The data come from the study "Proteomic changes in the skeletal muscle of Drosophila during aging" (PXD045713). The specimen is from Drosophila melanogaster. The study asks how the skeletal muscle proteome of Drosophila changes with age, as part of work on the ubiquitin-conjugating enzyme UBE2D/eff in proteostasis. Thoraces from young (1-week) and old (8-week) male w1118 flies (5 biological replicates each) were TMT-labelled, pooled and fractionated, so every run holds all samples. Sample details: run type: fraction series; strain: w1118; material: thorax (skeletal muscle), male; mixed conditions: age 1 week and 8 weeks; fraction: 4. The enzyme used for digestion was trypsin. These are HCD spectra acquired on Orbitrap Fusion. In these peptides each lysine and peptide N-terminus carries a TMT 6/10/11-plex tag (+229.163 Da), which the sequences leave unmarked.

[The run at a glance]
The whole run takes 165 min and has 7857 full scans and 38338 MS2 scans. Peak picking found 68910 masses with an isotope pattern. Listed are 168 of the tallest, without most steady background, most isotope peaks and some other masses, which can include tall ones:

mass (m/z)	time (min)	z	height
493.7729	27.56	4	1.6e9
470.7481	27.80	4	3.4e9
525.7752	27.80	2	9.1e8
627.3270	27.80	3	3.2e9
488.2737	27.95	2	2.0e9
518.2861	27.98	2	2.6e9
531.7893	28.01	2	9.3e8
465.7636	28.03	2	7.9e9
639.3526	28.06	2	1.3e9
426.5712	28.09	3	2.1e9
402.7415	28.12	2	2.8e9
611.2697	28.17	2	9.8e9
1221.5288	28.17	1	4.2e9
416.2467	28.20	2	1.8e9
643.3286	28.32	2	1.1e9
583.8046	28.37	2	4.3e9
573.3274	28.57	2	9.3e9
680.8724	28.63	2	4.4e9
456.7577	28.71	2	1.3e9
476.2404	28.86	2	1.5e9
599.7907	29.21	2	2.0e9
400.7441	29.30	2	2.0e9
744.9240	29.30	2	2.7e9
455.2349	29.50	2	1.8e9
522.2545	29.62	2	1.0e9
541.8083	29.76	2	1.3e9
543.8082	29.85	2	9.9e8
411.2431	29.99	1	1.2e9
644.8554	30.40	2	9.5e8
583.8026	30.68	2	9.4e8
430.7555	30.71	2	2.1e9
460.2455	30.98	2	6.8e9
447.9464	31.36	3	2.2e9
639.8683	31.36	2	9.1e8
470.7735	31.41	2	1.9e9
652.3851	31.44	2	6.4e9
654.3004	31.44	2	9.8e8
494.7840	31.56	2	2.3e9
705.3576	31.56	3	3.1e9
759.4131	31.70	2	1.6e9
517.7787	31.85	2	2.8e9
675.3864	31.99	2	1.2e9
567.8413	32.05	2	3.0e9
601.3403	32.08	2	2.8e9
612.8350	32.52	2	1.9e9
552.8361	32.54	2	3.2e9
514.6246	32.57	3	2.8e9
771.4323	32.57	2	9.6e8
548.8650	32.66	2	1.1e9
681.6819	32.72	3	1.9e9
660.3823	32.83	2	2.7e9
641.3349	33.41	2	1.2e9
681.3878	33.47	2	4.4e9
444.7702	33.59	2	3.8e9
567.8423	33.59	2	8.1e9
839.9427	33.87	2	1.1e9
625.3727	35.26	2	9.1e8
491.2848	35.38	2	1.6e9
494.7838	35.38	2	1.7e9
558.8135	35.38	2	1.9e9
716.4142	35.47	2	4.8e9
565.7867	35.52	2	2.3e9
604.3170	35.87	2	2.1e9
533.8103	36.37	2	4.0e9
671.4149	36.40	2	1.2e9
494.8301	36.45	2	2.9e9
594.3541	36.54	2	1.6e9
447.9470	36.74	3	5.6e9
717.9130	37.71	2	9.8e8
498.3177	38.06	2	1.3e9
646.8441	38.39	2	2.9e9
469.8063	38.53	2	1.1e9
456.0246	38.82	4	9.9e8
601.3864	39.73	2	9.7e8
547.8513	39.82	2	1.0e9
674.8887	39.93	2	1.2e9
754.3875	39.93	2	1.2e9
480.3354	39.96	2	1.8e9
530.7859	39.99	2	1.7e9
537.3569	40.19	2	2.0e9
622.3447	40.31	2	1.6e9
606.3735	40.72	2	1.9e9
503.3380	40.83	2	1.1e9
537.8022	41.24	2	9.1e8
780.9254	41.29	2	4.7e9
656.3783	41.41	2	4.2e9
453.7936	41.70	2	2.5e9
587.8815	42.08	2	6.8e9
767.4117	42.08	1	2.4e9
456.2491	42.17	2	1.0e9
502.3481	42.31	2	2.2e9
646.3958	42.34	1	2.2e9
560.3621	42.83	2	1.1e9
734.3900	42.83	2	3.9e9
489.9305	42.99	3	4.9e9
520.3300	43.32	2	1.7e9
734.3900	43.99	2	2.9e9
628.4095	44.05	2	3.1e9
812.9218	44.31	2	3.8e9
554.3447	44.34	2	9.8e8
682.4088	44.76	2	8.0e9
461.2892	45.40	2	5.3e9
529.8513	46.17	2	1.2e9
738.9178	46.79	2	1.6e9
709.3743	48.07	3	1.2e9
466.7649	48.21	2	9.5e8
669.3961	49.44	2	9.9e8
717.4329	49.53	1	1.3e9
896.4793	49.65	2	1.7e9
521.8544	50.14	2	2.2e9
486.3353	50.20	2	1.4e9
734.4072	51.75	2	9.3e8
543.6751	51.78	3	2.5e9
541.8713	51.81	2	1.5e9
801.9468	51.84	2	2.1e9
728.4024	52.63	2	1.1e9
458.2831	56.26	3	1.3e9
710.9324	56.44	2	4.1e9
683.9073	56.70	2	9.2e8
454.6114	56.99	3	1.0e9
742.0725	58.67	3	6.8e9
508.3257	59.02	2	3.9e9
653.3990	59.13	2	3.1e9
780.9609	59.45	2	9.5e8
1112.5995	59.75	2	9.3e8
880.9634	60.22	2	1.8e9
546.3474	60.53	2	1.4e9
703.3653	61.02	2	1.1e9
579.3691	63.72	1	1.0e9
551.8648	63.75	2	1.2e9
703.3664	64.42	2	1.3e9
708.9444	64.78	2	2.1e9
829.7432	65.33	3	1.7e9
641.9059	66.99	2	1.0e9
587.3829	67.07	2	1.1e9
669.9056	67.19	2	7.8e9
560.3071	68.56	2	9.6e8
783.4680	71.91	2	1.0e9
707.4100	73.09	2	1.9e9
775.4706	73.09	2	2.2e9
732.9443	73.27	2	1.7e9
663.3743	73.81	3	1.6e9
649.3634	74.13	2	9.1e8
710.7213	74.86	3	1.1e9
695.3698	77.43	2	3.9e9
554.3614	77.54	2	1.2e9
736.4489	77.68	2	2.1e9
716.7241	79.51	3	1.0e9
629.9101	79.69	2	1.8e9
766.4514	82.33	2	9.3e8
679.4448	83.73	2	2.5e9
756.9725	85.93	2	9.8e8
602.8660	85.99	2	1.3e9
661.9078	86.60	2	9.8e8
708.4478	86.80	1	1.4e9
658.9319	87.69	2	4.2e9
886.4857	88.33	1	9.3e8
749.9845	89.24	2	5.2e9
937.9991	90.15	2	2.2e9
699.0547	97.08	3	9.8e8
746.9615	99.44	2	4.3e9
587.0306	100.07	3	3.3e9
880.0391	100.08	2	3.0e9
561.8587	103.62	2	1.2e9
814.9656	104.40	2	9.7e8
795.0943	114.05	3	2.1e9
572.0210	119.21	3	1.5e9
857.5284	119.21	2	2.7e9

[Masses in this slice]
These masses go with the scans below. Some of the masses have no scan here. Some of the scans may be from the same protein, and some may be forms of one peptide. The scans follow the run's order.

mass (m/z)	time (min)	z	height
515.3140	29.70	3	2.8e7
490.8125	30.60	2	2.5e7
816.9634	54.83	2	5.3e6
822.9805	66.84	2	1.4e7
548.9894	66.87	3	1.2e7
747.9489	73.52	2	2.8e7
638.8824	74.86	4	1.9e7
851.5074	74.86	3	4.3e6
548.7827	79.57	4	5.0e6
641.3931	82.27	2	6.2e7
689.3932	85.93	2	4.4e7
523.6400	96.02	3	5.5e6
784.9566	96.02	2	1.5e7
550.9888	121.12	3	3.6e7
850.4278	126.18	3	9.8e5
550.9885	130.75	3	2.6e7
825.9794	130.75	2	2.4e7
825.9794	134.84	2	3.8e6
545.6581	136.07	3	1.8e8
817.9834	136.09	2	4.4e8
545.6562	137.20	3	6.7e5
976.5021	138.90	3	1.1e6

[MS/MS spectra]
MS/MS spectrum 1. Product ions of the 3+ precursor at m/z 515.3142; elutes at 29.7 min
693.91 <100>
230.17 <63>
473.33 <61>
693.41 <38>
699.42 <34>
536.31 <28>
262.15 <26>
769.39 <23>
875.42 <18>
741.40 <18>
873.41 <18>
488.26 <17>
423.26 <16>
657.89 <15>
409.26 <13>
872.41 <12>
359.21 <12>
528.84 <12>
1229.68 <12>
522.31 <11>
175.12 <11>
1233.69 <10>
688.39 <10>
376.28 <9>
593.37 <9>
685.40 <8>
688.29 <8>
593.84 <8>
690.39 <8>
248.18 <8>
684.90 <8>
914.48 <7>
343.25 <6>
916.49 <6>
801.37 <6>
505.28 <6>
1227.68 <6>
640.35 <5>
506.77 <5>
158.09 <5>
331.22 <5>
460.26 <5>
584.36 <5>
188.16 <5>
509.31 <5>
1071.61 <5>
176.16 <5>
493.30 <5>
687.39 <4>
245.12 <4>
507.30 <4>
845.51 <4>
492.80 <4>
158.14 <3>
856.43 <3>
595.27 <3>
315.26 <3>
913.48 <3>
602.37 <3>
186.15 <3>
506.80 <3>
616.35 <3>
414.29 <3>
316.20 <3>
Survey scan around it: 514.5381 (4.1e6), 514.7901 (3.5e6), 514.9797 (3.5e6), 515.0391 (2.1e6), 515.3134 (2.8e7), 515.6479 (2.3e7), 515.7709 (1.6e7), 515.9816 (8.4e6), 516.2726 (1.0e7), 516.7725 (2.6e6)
Matches:
1. EEKPEPK: very strong, 99%
Marked peaks:
mz,ion
376.28,y1
473.33,y2
602.37,y3
699.42,y4
528.84,y5^2+
593.37,y6^2+
359.21,b1
488.26,b2
845.51,b3
423.26,b3^2+
1071.61,b5
536.31,b5^2+
584.36,y3-H2O
331.22,a1
460.26,a2
509.31,p-H2O^3+
230.17,tag ion

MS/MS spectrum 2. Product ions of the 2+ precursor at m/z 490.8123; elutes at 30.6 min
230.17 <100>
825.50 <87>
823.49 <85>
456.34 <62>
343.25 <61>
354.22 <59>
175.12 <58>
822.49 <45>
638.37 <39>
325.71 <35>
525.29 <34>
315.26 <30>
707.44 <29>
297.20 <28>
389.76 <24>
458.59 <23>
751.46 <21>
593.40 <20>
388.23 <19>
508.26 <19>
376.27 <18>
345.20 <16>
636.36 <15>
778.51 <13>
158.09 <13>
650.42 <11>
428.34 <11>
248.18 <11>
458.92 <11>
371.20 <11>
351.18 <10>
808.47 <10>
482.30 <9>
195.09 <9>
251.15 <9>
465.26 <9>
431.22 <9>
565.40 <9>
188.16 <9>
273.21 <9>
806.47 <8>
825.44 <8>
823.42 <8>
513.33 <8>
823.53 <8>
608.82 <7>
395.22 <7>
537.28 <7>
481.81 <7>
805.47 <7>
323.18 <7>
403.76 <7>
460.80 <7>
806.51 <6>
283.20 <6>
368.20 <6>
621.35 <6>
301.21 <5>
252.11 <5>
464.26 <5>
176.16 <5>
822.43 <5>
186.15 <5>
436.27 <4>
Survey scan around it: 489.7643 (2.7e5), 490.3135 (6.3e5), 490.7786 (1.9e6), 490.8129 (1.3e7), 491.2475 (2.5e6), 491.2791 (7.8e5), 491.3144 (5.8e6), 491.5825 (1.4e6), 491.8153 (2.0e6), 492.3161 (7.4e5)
Matches:
1. LIHGGVR: very strong, 99%
Marked peaks:
mz,ion
175.12,y1
388.23,y4
525.29,y5
638.37,y6
343.25,b1
456.34,b2
593.40,b3
650.42,b4
325.71,b4^2+
707.44,b5
354.22,b5^2+
806.51,b6
403.76,b6^2+
158.09,y1-NH3
371.20,y4-NH3
508.26,y5-NH3
621.35,y6-NH3
315.26,a1
428.34,a2
565.40,a3
778.51,a6
481.81,p-H2O^2+
482.30,p-NH3^2+
195.09,int(HG)
251.15,int(IH)
252.11,int(HGG)
351.18,int(HGGV)
230.17,tag ion

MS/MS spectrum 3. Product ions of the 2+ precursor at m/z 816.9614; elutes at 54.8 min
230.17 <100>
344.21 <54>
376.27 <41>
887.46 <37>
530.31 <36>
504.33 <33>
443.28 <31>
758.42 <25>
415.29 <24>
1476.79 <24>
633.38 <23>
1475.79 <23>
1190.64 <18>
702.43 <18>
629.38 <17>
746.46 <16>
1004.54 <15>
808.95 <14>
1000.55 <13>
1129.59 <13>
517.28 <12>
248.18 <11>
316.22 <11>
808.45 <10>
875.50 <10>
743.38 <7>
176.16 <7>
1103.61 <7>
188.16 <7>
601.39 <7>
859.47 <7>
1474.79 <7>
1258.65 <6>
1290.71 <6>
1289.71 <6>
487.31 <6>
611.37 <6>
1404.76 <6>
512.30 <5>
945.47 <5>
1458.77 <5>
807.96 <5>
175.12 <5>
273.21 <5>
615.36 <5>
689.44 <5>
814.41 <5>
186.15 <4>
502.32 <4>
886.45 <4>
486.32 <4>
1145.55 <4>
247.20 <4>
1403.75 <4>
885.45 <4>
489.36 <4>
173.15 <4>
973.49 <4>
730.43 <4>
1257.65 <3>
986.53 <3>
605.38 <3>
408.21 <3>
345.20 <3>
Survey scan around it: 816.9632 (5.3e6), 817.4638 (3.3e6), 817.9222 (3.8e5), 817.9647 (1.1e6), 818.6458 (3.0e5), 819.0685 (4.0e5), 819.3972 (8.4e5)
Matches:
1. NVSVEEIEQK: very strong, 99%
Marked peaks:
mz,ion
376.27,y1
504.33,y2
633.38,y3
746.46,y4
875.50,y5
1004.54,y6
1103.61,y7
1190.64,y8
1289.71,y9
344.21,b1
443.28,b2
530.31,b3
629.38,b4
758.42,b5
887.46,b6
1000.55,b7
1129.59,b8
1257.65,b9
486.32,y2-H2O
487.31,y2-NH3
615.36,y3-H2O
986.53,y6-H2O
512.30,b3-H2O
611.37,b4-H2O
316.22,a1
415.29,a2
502.32,a3
601.39,a4
730.43,a5
859.47,a6
807.96,p-H2O^2+
808.45,p-NH3^2+
230.17,tag ion
808.95,p-NH3^2+ isotope
1290.71,y9 isotope

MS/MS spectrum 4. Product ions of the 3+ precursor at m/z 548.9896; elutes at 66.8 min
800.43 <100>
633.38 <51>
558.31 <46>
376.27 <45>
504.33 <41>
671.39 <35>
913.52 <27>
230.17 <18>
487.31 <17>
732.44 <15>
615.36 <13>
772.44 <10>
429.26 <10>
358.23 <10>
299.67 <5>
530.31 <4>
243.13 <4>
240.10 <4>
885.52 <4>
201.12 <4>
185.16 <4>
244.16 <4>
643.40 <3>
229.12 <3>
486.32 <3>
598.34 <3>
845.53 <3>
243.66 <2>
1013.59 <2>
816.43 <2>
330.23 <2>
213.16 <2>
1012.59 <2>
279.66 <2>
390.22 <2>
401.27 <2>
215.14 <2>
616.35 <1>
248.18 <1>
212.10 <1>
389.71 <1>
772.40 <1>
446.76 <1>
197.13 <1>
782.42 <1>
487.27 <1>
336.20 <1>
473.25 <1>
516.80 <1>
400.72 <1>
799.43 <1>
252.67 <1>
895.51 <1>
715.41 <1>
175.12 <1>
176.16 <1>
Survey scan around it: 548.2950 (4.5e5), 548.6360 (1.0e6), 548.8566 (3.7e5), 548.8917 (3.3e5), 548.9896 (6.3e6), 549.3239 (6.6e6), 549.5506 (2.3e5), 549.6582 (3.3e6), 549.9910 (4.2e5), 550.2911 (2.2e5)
Matches:
1. QAELELVEQK: very strong, 99%
Marked peaks:
mz,ion
376.27,y1
504.33,y2
252.67,y2^2+
633.38,y3
732.44,y4
845.53,y5
358.23,b1
429.26,b2
558.31,b3
671.39,b4
800.43,b5
913.52,b6
1012.59,b7
486.32,y2-H2O
487.31,y2-NH3
244.16,y2-NH3^2+
615.36,y3-H2O
616.35,y3-NH3
715.41,y4-NH3
782.42,b5-H2O
895.51,b6-H2O
330.23,a1
401.27,a2
530.31,a3
643.40,a4
772.44,a5
885.52,a6
185.16,int(LV-CO)
201.12,int(VE-CO)
213.16,int(LV)
215.14,int(EL-CO)
229.12,int(VE)
243.13,int(EL)
230.17,tag ion

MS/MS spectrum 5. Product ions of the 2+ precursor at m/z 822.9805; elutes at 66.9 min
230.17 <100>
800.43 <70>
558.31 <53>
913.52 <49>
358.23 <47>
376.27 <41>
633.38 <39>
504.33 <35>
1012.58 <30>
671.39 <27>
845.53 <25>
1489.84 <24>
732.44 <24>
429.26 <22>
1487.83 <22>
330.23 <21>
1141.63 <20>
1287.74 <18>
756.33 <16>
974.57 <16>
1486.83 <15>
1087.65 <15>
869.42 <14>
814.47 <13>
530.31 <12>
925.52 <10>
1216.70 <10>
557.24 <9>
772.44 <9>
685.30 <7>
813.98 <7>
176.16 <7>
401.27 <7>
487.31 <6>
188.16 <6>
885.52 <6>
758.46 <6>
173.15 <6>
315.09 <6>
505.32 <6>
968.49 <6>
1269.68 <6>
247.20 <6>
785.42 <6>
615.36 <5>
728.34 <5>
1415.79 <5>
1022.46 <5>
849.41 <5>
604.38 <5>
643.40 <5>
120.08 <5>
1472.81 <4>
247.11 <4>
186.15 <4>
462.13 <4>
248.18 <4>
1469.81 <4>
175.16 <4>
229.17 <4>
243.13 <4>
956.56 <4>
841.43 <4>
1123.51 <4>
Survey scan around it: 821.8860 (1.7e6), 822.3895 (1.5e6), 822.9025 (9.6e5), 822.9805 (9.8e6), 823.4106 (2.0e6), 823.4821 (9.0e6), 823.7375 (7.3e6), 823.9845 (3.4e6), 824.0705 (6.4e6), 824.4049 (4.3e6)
The same neutral mass as scan 4, in a different charge state and at about the same time. Shared peaks include that scan's b5, b6, b7, y1, y2, y3, y4 and y5.
Matches:
1. QAELELVEQK: very strong, 99%
Marked peaks:
mz,ion
376.27,y1
504.33,y2
633.38,y3
732.44,y4
845.53,y5
974.57,y6
1087.65,y7
1216.70,y8
1287.74,y9
358.23,b1
429.26,b2
558.31,b3
671.39,b4
800.43,b5
913.52,b6
1012.58,b7
1141.63,b8
1269.68,b9
487.31,y2-NH3
615.36,y3-H2O
956.56,y6-H2O
330.23,a1
401.27,a2
530.31,a3
643.40,a4
772.44,a5
885.52,a6
813.98,p-H2O^2+
814.47,p-NH3^2+
243.13,int(EL)
230.17,tag ion

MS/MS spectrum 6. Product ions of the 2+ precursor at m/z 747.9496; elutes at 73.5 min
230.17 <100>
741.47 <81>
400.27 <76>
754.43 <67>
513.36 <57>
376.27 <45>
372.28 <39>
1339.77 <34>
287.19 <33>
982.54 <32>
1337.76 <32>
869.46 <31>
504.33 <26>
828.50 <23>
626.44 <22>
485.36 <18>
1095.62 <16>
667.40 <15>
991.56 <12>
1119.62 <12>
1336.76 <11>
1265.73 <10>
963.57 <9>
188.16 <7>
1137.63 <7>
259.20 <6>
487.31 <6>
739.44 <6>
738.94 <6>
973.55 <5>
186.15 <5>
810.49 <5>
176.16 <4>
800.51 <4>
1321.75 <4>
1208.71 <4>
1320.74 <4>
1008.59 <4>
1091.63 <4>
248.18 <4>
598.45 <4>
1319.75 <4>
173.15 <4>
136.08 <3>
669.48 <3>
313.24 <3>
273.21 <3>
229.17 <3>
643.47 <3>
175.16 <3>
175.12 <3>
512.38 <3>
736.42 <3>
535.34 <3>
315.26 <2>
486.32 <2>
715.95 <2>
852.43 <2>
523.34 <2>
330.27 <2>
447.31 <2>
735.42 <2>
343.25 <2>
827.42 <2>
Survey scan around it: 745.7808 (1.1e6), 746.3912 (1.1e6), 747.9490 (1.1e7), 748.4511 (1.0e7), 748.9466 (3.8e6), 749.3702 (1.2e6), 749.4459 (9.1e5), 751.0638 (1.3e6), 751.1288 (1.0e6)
Matches:
1. GLILDSYQK: very strong, 99%
Marked peaks:
mz,ion
376.27,y1
504.33,y2
667.40,y3
754.43,y4
869.46,y5
982.54,y6
1095.62,y7
1208.71,y8
287.19,b1
400.27,b2
513.36,b3
626.44,b4
741.47,b5
828.50,b6
991.56,b7
1119.62,b8
486.32,y2-H2O
487.31,y2-NH3
736.42,y4-H2O
852.43,y5-NH3
810.49,b6-H2O
973.55,b7-H2O
259.20,a1
372.28,a2
485.36,a3
598.45,a4
800.51,a6
963.57,a7
1091.63,a8
738.94,p-H2O^2+
739.44,p-NH3^2+
136.08,immonium Y
230.17,tag ion

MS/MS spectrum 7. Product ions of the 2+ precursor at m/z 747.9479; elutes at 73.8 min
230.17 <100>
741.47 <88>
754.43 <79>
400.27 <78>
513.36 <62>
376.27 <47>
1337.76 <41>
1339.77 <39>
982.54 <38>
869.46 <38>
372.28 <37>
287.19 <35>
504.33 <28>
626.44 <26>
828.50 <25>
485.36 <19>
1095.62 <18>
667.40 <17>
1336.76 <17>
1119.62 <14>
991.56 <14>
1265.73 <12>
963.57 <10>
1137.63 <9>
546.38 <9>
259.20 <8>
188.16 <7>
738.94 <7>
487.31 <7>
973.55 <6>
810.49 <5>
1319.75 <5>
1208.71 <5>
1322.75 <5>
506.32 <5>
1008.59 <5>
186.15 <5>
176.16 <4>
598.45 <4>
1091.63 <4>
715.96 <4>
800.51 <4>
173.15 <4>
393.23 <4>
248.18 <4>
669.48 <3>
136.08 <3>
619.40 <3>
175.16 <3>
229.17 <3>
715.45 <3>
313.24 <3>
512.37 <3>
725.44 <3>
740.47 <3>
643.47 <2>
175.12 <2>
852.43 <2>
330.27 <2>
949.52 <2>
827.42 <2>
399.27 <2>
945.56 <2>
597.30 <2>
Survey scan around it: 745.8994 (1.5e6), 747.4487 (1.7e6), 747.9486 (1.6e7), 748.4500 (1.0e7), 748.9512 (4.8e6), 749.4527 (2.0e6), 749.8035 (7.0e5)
Same precursor as scan 6 and at about the same time. The peaks in common include scan 6's y1, y2, y3, y4, y5, y6, y7 and y8.
Matches:
1. GLILDSYQK: very strong, 99%
Marked peaks:
mz,ion
376.27,y1
504.33,y2
667.40,y3
754.43,y4
869.46,y5
982.54,y6
1095.62,y7
1208.71,y8
287.19,b1
400.27,b2
513.36,b3
626.44,b4
741.47,b5
828.50,b6
991.56,b7
1119.62,b8
487.31,y2-NH3
852.43,y5-NH3
810.49,b6-H2O
973.55,b7-H2O
259.20,a1
372.28,a2
485.36,a3
598.45,a4
800.51,a6
963.57,a7
1091.63,a8
738.94,p-H2O^2+
136.08,immonium Y
230.17,tag ion

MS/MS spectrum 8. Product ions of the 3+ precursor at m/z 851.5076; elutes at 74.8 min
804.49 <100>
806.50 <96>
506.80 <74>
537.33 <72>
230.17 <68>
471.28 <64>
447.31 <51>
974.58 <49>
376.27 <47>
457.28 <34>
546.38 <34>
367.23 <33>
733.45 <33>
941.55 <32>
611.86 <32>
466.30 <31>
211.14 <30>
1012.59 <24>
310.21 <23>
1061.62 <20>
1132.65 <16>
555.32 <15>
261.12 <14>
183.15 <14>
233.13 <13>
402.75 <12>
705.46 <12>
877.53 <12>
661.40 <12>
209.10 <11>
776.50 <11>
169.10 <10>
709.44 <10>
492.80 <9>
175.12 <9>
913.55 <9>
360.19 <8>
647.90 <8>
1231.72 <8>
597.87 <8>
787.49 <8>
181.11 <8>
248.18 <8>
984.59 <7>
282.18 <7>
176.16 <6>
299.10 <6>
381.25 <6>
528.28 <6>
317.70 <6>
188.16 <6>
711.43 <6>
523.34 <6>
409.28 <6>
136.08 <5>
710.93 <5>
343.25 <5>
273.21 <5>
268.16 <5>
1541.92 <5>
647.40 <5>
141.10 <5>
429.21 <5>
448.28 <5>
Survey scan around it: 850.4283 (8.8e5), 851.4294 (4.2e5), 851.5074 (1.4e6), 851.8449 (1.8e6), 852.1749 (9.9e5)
Matches:
1. HVAPVAHAPLVVASPAPYVAK: very strong, 99%
Marked peaks:
mz,ion
376.27,y1
447.31,y2
546.38,y3
709.44,y4
806.50,y5
877.53,y6
974.58,y7
1061.62,y8
1132.65,y9
1231.72,y10
367.23,b1
466.30,b2
537.33,b3
317.70,b4^2+
733.45,b5
804.49,b6
402.75,b6^2+
941.55,b7
471.28,b7^2+
1012.59,b8
506.80,b8^2+
555.32,b9^2+
611.86,b10^2+
661.40,b11^2+
710.93,b12^2+
705.46,a5
776.50,a6
913.55,a7
984.59,a8
141.10,int(AP-CO)
169.10,int(AP)
181.11,int(AH-CO)
183.15,int(PL-CO)
209.10,int(AH)
211.14,int(PL)
233.13,int(PY-CO)
261.12,int(PY)
268.16,int(VAP)
282.18,int(APL)
310.21,int(PLV)
360.19,int(PYV)
381.25,int(APLV)
409.28,int(PLVV)
429.21,int(PAPY)
528.28,int(PAPYV)
136.08,immonium Y
230.17,tag ion
711.43,b12^2+ isotope

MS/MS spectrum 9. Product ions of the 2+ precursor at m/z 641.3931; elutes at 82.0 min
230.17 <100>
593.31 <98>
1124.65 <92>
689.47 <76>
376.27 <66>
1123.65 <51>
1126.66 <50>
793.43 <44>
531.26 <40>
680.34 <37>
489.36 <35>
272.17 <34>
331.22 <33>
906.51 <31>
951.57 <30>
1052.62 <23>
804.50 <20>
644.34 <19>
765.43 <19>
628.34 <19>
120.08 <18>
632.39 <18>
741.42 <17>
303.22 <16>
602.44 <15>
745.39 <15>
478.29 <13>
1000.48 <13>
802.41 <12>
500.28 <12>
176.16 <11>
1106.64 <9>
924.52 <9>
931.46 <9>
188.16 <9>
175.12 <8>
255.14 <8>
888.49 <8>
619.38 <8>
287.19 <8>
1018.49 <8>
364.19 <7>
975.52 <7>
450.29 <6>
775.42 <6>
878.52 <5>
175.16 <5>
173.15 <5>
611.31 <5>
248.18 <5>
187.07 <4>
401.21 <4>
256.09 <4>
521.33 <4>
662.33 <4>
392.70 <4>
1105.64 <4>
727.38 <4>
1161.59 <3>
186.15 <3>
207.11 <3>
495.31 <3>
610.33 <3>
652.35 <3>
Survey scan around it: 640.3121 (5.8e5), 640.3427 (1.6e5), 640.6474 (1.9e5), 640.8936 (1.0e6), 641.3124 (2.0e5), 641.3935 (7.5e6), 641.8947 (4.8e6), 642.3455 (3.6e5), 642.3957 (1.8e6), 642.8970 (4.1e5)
Matches:
1. TFDSLLK: very strong, 99%
Marked peaks:
mz,ion
376.27,y1
489.36,y2
602.44,y3
689.47,y4
804.50,y5
951.57,y6
331.22,b1
478.29,b2
593.31,b3
680.34,b4
793.43,b5
906.51,b6
662.33,b4-H2O
775.42,b5-H2O
888.49,b6-H2O
303.22,a1
450.29,a2
652.35,a4
765.43,a5
878.52,a6
632.39,p-H2O^2+
120.08,immonium F
230.17,tag ion

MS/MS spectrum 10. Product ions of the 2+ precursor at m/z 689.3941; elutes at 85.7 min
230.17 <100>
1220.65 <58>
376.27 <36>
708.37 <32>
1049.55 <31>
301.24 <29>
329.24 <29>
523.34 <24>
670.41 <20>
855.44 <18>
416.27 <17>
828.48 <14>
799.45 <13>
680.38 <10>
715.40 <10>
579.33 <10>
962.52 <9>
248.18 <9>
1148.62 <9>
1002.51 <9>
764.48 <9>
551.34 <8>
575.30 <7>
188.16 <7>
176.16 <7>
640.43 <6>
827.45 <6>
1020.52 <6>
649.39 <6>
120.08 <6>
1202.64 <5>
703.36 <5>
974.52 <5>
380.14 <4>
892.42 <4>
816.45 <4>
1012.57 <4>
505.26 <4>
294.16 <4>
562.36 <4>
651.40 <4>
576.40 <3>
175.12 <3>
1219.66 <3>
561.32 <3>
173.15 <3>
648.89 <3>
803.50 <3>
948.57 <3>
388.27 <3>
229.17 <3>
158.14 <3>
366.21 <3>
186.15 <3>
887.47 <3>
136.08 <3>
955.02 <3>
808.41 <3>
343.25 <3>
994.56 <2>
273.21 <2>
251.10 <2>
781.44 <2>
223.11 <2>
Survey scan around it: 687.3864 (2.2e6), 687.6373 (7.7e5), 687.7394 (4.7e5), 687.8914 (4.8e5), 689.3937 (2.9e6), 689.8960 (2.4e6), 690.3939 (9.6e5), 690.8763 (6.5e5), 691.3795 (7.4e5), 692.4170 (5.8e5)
Matches:
1. VSYEFFK: very strong, 98%
Marked peaks:
mz,ion
376.27,y1
523.34,y2
670.41,y3
799.45,y4
962.52,y5
1049.55,y6
329.24,b1
416.27,b2
579.33,b3
708.37,b4
855.44,b5
1002.51,b6
781.44,y4-H2O
561.32,b3-H2O
301.24,a1
388.27,a2
551.34,a3
827.45,a5
974.52,a6
680.38,p-H2O^2+
223.11,int(SY-CO)
251.10,int(SY)
380.14,int(SYE)
120.08,immonium F
136.08,immonium Y
230.17,tag ion

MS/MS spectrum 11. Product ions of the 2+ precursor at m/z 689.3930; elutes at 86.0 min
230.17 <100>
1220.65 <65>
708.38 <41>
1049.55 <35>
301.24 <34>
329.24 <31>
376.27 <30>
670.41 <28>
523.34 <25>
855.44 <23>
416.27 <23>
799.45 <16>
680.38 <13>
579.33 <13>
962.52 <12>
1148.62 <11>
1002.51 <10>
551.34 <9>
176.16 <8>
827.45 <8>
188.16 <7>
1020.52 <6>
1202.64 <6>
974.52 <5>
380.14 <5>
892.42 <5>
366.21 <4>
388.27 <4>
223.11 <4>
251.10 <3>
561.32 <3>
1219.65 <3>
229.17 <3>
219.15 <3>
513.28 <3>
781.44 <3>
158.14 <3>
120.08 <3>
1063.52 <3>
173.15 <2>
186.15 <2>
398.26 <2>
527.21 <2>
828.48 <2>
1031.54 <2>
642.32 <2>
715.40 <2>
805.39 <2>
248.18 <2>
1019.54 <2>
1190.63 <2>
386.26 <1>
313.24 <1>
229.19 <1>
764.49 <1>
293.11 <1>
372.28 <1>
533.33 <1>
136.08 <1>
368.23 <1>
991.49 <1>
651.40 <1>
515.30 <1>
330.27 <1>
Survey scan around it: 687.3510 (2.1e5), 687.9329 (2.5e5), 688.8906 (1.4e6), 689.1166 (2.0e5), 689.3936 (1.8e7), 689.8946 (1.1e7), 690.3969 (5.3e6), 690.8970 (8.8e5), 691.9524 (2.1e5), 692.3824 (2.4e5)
Same precursor as scan 10 and at about the same time. Recurring here: that scan's b5, b6, y1, y2, y3, y4, y5 and y6.
Matches:
1. VSYEFFK: very strong, 99%
Marked peaks:
mz,ion
376.27,y1
523.34,y2
670.41,y3
799.45,y4
962.52,y5
1049.55,y6
329.24,b1
416.27,b2
579.33,b3
708.38,b4
855.44,b5
1002.51,b6
781.44,y4-H2O
1031.54,y6-H2O
398.26,b2-H2O
561.32,b3-H2O
301.24,a1
388.27,a2
551.34,a3
827.45,a5
974.52,a6
680.38,p-H2O^2+
223.11,int(SY-CO)
251.10,int(SY)
293.11,int(YE)
380.14,int(SYE)
527.21,int(SYEF)
120.08,immonium F
136.08,immonium Y
230.17,tag ion

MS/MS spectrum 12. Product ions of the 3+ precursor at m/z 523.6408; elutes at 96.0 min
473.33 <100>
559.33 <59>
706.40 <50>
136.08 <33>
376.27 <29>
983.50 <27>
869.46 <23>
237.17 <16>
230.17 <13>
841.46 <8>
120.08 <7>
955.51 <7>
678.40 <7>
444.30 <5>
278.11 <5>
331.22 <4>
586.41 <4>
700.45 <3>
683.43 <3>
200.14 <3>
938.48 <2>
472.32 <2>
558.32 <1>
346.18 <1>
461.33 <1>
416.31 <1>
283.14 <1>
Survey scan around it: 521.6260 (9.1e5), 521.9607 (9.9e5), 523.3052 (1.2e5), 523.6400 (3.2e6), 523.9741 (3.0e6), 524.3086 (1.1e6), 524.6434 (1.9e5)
Matches:
1. TLDFYNLPK: very strong, 99%
Marked peaks:
mz,ion
376.27,y1
473.33,y2
237.17,y2^2+
586.41,y3
700.45,y4
331.22,b1
444.30,b2
559.33,b3
706.40,b4
869.46,b5
983.50,b6
683.43,y4-NH3
416.31,a2
678.40,a4
841.46,a5
955.51,a6
278.11,int(YN)
120.08,immonium F
136.08,immonium Y
230.17,tag ion

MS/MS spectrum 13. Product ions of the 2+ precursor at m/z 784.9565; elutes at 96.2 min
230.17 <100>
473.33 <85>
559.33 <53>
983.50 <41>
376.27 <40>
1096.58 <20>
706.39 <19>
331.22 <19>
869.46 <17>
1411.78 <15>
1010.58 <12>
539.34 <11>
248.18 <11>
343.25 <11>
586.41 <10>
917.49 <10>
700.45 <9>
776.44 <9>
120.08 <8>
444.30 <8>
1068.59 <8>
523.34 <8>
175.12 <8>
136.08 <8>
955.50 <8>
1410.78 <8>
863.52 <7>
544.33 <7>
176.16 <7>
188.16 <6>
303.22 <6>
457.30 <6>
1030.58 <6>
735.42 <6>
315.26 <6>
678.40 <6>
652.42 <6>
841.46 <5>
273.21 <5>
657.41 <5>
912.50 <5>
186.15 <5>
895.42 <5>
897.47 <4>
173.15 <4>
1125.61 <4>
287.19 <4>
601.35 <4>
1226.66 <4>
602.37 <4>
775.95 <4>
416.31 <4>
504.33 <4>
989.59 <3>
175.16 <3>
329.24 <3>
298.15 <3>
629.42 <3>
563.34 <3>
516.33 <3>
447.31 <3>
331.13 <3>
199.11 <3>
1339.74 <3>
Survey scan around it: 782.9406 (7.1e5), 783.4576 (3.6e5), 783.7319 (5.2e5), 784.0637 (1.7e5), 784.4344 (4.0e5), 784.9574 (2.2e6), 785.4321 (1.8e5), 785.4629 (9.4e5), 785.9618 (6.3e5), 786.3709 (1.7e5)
Same neutral mass as scan 12, at another charge and at about the same time. Shared peaks include scan 12's b3, b4, b5, b6, y1, y2, y3 and y4.
Matches:
1. TLDFYNLPK: very strong, 99%
Marked peaks:
mz,ion
376.27,y1
473.33,y2
586.41,y3
700.45,y4
863.52,y5
1010.58,y6
1125.61,y7
331.22,b1
444.30,b2
559.33,b3
706.39,b4
869.46,b5
983.50,b6
1096.58,b7
303.22,a1
416.31,a2
678.40,a4
841.46,a5
955.50,a6
1068.59,a7
775.95,p-H2O^2+
776.44,p-NH3^2+
120.08,immonium F
136.08,immonium Y
230.17,tag ion

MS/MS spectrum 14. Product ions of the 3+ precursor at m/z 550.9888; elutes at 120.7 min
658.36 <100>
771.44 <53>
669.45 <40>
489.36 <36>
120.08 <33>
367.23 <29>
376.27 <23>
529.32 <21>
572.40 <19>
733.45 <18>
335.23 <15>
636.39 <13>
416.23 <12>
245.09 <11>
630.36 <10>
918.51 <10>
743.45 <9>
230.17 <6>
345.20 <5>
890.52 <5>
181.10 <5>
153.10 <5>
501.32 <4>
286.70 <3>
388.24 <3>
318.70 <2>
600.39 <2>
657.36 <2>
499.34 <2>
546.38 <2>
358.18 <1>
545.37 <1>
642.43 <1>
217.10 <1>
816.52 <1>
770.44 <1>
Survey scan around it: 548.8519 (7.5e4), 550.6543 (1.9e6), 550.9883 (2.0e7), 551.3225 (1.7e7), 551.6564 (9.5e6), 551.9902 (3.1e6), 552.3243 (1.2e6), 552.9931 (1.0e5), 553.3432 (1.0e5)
Matches:
1. DALELFPM[+15.9949]LK: very strong, 99%
Marked peaks:
mz,ion
376.27,y1
489.36,y2
636.39,y3
318.70,y3^2+
733.45,y4
367.23,y4^2+
345.20,b1
416.23,b2
529.32,b3
658.36,b4
771.44,b5
918.51,b6
572.40,y3-CH4SO
286.70,y3-CH4SO^2+
669.45,y4-CH4SO
335.23,y4-CH4SO^2+
816.52,y5-CH4SO
388.24,a2
501.32,a3
630.36,a4
743.45,a5
890.52,a6
217.10,int(PM[+15.9949]-CO)
245.09,int(PM[+15.9949])
358.18,int(PM[+15.9949]L)
120.08,immonium F
230.17,tag ion

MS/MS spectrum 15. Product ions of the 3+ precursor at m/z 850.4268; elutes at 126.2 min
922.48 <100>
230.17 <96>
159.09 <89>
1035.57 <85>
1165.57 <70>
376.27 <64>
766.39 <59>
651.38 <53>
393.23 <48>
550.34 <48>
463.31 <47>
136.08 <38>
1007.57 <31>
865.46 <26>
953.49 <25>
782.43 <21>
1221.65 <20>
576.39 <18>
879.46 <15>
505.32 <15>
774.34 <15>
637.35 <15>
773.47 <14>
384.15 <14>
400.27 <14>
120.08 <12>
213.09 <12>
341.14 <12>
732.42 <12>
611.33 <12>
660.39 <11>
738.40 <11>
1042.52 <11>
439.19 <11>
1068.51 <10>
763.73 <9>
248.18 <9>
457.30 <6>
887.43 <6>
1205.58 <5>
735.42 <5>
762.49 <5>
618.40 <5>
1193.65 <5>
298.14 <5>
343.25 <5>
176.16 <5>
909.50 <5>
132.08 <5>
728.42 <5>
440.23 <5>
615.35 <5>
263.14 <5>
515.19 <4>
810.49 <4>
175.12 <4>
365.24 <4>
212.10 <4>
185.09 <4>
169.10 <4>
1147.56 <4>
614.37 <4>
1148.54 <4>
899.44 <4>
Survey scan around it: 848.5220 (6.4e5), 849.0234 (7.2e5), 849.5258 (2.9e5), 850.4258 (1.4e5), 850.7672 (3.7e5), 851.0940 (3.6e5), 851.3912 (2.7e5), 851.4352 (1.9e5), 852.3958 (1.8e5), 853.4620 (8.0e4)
Matches:
1. YPFEVGLWYPDGNMTSSK: very strong, 99%
Marked peaks:
mz,ion
376.27,y1
463.31,y2
550.34,y3
651.38,y4
782.43,y5
953.49,y7
1068.51,y8
1165.57,y9
393.23,b1
637.35,b3
766.39,b4
865.46,b5
922.48,b6
1035.57,b7
1221.65,b8
1147.56,y9-H2O
1148.54,y9-NH3
365.24,a1
738.40,a4
1007.57,a7
1193.65,a8
185.09,int(PD-CO)
213.09,int(PD)
384.15,int(PDGN)
515.19,int(PDGNM)
120.08,immonium F
136.08,immonium Y
159.09,immonium W
230.17,tag ion

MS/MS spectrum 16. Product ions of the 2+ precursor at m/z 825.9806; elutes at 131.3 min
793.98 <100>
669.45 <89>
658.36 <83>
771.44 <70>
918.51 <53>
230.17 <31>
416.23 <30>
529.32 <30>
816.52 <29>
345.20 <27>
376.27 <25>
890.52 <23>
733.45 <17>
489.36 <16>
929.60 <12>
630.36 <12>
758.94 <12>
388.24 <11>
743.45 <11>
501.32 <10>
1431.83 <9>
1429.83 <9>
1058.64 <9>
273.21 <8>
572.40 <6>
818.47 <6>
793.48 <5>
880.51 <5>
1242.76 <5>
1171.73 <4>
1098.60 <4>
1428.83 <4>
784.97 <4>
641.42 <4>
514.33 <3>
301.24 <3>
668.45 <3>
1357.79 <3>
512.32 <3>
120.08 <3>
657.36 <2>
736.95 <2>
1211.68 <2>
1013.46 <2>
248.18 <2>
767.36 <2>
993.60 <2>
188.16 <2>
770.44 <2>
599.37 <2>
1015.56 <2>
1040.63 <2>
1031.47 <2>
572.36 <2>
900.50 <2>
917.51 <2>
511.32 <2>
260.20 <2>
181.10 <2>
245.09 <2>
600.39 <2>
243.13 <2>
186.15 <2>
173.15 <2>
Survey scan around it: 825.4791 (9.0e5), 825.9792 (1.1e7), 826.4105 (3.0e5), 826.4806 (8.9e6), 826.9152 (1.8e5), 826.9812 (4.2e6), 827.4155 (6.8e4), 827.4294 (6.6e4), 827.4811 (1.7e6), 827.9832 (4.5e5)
The same neutral mass as scan 14, in a different charge state, but 11 min later. Recurring here: that scan's b2, b3, b4, b5, b6, y1, y2 and y4.
Matches:
1. DALELFPM[+15.9949]LK: very strong, 99%
Marked peaks:
mz,ion
376.27,y1
489.36,y2
733.45,y4
880.51,y5
993.60,y6
345.20,b1
416.23,b2
529.32,b3
658.36,b4
771.44,b5
918.51,b6
1015.56,b7
572.40,y3-CH4SO
669.45,y4-CH4SO
816.52,y5-CH4SO
929.60,y6-CH4SO
1058.64,y7-CH4SO
1171.73,y8-CH4SO
1242.76,y9-CH4SO
900.50,b6-H2O
1098.60,b8-CH4SO
1211.68,b9-CH4SO
388.24,a2
501.32,a3
630.36,a4
743.45,a5
890.52,a6
793.98,p-CH4SO^2+
243.13,int(LE)
245.09,int(PM[+15.9949])
120.08,immonium F
230.17,tag ion

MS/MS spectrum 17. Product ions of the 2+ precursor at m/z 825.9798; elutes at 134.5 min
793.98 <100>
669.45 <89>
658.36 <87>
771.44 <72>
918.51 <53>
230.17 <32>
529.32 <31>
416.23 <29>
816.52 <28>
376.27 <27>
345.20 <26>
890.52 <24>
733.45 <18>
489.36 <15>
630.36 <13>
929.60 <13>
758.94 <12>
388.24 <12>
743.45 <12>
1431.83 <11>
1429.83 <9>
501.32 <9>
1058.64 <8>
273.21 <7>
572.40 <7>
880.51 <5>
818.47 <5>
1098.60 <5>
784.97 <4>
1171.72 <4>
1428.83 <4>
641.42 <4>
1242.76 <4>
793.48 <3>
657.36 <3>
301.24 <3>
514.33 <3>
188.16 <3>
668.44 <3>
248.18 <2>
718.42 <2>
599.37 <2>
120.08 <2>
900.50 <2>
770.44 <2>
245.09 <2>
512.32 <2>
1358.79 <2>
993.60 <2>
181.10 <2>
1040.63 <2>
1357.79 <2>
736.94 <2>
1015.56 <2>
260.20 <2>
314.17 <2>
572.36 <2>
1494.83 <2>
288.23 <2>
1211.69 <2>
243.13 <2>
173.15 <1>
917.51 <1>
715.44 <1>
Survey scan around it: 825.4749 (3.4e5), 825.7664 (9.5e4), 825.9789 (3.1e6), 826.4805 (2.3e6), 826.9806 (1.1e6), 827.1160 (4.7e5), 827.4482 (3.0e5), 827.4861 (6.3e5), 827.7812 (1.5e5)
Same neutral mass as scan 14, at another charge, but 14 min later. The peaks in common include that scan's b2, b3, b4, b5, b6, y1, y2 and y4.
Matches:
1. DALELFPM[+15.9949]LK: very strong, 99%
Marked peaks:
mz,ion
376.27,y1
489.36,y2
733.45,y4
880.51,y5
993.60,y6
345.20,b1
416.23,b2
529.32,b3
658.36,b4
771.44,b5
918.51,b6
1015.56,b7
572.40,y3-CH4SO
669.45,y4-CH4SO
715.44,y4-H2O
816.52,y5-CH4SO
929.60,y6-CH4SO
1058.64,y7-CH4SO
1171.72,y8-CH4SO
1242.76,y9-CH4SO
900.50,b6-H2O
1098.60,b8-CH4SO
1211.69,b9-CH4SO
388.24,a2
501.32,a3
630.36,a4
743.45,a5
890.52,a6
793.98,p-CH4SO^2+
243.13,int(LE)
245.09,int(PM[+15.9949])
314.17,int(ALE)
120.08,immonium F
230.17,tag ion

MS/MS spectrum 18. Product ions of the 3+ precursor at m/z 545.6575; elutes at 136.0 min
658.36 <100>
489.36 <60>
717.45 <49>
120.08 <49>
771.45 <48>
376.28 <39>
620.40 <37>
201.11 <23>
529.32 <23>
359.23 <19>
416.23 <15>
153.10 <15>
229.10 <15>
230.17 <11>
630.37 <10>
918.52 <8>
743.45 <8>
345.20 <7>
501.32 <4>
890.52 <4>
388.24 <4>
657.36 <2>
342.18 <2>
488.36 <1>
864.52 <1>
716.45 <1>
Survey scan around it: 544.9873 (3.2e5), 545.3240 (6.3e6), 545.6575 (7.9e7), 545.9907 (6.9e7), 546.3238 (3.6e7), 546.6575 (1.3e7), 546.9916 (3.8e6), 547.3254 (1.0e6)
Compared with scan 14, the neutral mass is about 15.99 Da lighter. Shared peaks include scan 14's b1, b2, b3, b4, b5, b6, y1 and y2. Shifted by that mass, divided by the ion's charge: scan 14's y3 to 620.40, y4 to 717.45, y4^2+ to 359.23.
Matches:
1. DALELFPMLK: very strong, 99%
Marked peaks:
mz,ion
376.28,y1
489.36,y2
620.40,y3
717.45,y4
359.23,y4^2+
864.52,y5
345.20,b1
416.23,b2
529.32,b3
658.36,b4
771.45,b5
918.52,b6
388.24,a2
501.32,a3
630.37,a4
743.45,a5
890.52,a6
201.11,int(PM-CO)
229.10,int(PM)
342.18,int(PML)
120.08,immonium F
230.17,tag ion

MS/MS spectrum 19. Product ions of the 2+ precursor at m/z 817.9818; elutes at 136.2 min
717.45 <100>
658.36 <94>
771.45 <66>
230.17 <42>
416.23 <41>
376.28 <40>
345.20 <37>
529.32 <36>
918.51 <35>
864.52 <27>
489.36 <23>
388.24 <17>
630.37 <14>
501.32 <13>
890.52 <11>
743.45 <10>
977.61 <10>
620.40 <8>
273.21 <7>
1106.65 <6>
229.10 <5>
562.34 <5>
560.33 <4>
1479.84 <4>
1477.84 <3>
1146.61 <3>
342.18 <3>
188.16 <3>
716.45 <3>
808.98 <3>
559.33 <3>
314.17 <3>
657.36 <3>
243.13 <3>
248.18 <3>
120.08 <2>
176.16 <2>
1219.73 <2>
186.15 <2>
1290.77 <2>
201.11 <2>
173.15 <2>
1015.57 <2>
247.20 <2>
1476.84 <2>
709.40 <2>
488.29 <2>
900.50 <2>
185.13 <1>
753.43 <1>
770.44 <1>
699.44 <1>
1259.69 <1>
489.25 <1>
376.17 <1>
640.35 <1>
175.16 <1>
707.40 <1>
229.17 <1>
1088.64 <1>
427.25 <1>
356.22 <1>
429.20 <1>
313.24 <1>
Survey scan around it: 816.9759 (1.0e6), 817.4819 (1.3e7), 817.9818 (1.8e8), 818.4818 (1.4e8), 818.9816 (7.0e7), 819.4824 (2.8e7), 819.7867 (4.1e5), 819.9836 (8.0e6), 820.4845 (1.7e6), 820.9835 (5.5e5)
The same neutral mass as scan 18, in a different charge state and at about the same time. Recurring here: scan 18's b4, b5, b6, y1, y2, y3, y4 and y5.
Matches:
1. DALELFPMLK: very strong, 99%
Marked peaks:
mz,ion
376.28,y1
489.36,y2
620.40,y3
717.45,y4
864.52,y5
977.61,y6
1106.65,y7
1219.73,y8
1290.77,y9
345.20,b1
416.23,b2
529.32,b3
658.36,b4
771.45,b5
918.51,b6
1015.57,b7
1146.61,b8
1259.69,b9
699.44,y4-H2O
1088.64,y7-H2O
640.35,b4-H2O
753.43,b5-H2O
900.50,b6-H2O
388.24,a2
501.32,a3
630.37,a4
743.45,a5
890.52,a6
808.98,p-H2O^2+
185.13,int(AL)
201.11,int(PM-CO)
229.10,int(PM)
243.13,int(LE)
314.17,int(ALE)
342.18,int(PML)
356.22,int(LEL)
376.17,int(FPM)
427.25,int(ALEL)
489.25,int(LFPM)
120.08,immonium F
230.17,tag ion

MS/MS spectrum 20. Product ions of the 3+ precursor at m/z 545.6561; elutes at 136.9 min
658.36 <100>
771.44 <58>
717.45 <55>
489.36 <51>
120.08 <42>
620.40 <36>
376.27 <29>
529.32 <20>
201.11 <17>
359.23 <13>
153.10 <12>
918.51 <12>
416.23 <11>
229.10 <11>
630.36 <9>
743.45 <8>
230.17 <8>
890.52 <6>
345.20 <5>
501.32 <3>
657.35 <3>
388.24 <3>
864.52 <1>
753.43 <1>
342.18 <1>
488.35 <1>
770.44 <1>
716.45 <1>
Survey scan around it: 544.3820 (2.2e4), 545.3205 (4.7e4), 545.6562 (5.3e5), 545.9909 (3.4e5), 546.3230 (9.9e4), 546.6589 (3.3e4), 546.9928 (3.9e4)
The same neutral mass as scan 19, at another charge. Recurring here: scan 19's b4, b5, b6, y1, y2, y3, y4 and y5.
Matches:
1. DALELFPMLK: very strong, 99%
Marked peaks:
mz,ion
376.27,y1
489.36,y2
620.40,y3
717.45,y4
359.23,y4^2+
864.52,y5
345.20,b1
416.23,b2
529.32,b3
658.36,b4
771.44,b5
918.51,b6
753.43,b5-H2O
388.24,a2
501.32,a3
630.36,a4
743.45,a5
890.52,a6
201.11,int(PM-CO)
229.10,int(PM)
342.18,int(PML)
120.08,immonium F
230.17,tag ion

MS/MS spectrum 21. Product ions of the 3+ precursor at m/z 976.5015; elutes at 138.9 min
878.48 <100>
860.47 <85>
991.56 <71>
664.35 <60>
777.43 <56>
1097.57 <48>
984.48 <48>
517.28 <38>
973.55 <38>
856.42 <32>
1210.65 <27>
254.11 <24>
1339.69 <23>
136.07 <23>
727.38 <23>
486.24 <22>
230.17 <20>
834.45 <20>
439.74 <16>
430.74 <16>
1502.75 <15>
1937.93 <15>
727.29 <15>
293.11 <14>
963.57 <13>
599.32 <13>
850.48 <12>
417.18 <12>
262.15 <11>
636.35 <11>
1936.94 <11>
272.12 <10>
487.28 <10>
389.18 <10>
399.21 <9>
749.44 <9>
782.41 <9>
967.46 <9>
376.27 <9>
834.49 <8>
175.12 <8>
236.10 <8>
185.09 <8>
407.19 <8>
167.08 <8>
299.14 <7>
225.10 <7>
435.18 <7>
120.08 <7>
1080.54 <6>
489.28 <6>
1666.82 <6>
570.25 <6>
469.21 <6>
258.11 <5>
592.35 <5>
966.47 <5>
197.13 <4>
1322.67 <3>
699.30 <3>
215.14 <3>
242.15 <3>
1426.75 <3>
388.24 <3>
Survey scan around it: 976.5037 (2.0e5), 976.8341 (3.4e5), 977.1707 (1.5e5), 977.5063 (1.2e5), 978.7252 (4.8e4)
Matches:
1. GTEFLTIPSSYYEILQEQLSHSR: very strong, 99%
Marked peaks:
mz,ion
175.12,y1
262.15,y2
399.21,y3
486.24,y4
599.32,y5
727.38,y6
856.42,y7
984.48,y8
1097.57,y9
1210.65,y10
1339.69,y11
1502.75,y12
1936.94,y16
388.24,b2
517.28,b3
664.35,b4
777.43,b5
878.48,b6
991.56,b7
469.21,y4-NH3
966.47,y8-H2O
967.46,y8-NH3
1080.54,y9-NH3
1322.67,y11-NH3
860.47,b6-H2O
973.55,b7-H2O
489.28,a3
636.35,a4
749.44,a5
850.48,a6
963.57,a7
167.08,int(PS-H2O)
185.09,int(PS)
197.13,int(LT-H2O)
215.14,int(LT)
225.10,int(SH)
242.15,int(LQ)
254.11,int(PSS-H2O)
258.11,int(QE)
272.12,int(PSS)
293.11,int(YE)
435.18,int(PSSY)
727.29,int(PSSYYE)
120.08,immonium F
136.07,immonium Y
230.17,tag ion
1937.93,y16 isotope

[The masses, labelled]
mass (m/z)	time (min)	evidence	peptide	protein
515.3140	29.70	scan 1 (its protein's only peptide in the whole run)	EEKPEPK	Thioredoxin-related transmembrane protein 1 (A0A0B4LHC9) (rests on one peptide)
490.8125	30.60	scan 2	LIHGGVR	Gpo1
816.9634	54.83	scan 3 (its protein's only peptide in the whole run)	NVSVEEIEQK	stai (rests on one peptide)
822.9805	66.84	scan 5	QAELELVEQK	CG3107
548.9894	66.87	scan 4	QAELELVEQK	CG3107
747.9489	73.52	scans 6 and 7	GLILDSYQK	CG3107
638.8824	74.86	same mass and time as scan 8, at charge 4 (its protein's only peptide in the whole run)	HVAPVAHAPLVVASPAPYVAK	Cpr62Bb (rests on one peptide)
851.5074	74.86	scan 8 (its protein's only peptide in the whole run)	HVAPVAHAPLVVASPAPYVAK	Cpr62Bb (rests on one peptide)
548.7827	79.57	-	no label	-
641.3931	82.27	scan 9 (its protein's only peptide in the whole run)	TFDSLLK	Mrp4 (rests on one peptide)
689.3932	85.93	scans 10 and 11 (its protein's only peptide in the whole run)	VSYEFFK	Acp53C14b (rests on one peptide)
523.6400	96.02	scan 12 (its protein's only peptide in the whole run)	TLDFYNLPK	sky (rests on one peptide)
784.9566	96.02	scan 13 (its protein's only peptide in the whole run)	TLDFYNLPK	sky (rests on one peptide)
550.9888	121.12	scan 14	DALELFPM[+15.9949]LK	Gpo1
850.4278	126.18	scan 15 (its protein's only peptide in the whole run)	YPFEVGLWYPDGNMTSSK	Fatty acyl-CoA reductase (D9PTW2) (rests on one peptide)
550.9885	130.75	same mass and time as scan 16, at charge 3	DALELFPM[+15.9949]LK	Gpo1
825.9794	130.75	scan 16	DALELFPM[+15.9949]LK	Gpo1
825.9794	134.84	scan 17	DALELFPM[+15.9949]LK	Gpo1
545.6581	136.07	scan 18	DALELFPMLK	Gpo1
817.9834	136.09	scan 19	DALELFPMLK	Gpo1
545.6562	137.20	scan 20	DALELFPMLK	Gpo1
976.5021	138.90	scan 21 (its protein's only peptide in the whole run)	GTEFLTIPSSYYEILQEQLSHSR	Hpd (rests on one peptide)

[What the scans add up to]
- Scans 2, 14, 16, 17, 18, 19 and 20: 2 peptides of Glycerol-3-phosphate dehydrogenase (Gpo1, Q7K569). These scans cover residues 108-114 and 193-202 of its 724 residues.
- Scans 4, 5, 6 and 7: 2 peptides of Presequence protease, mitochondrial (CG3107, Q9V9E3). These scans cover residues 541-550 and 566-574 of its 1034 residues.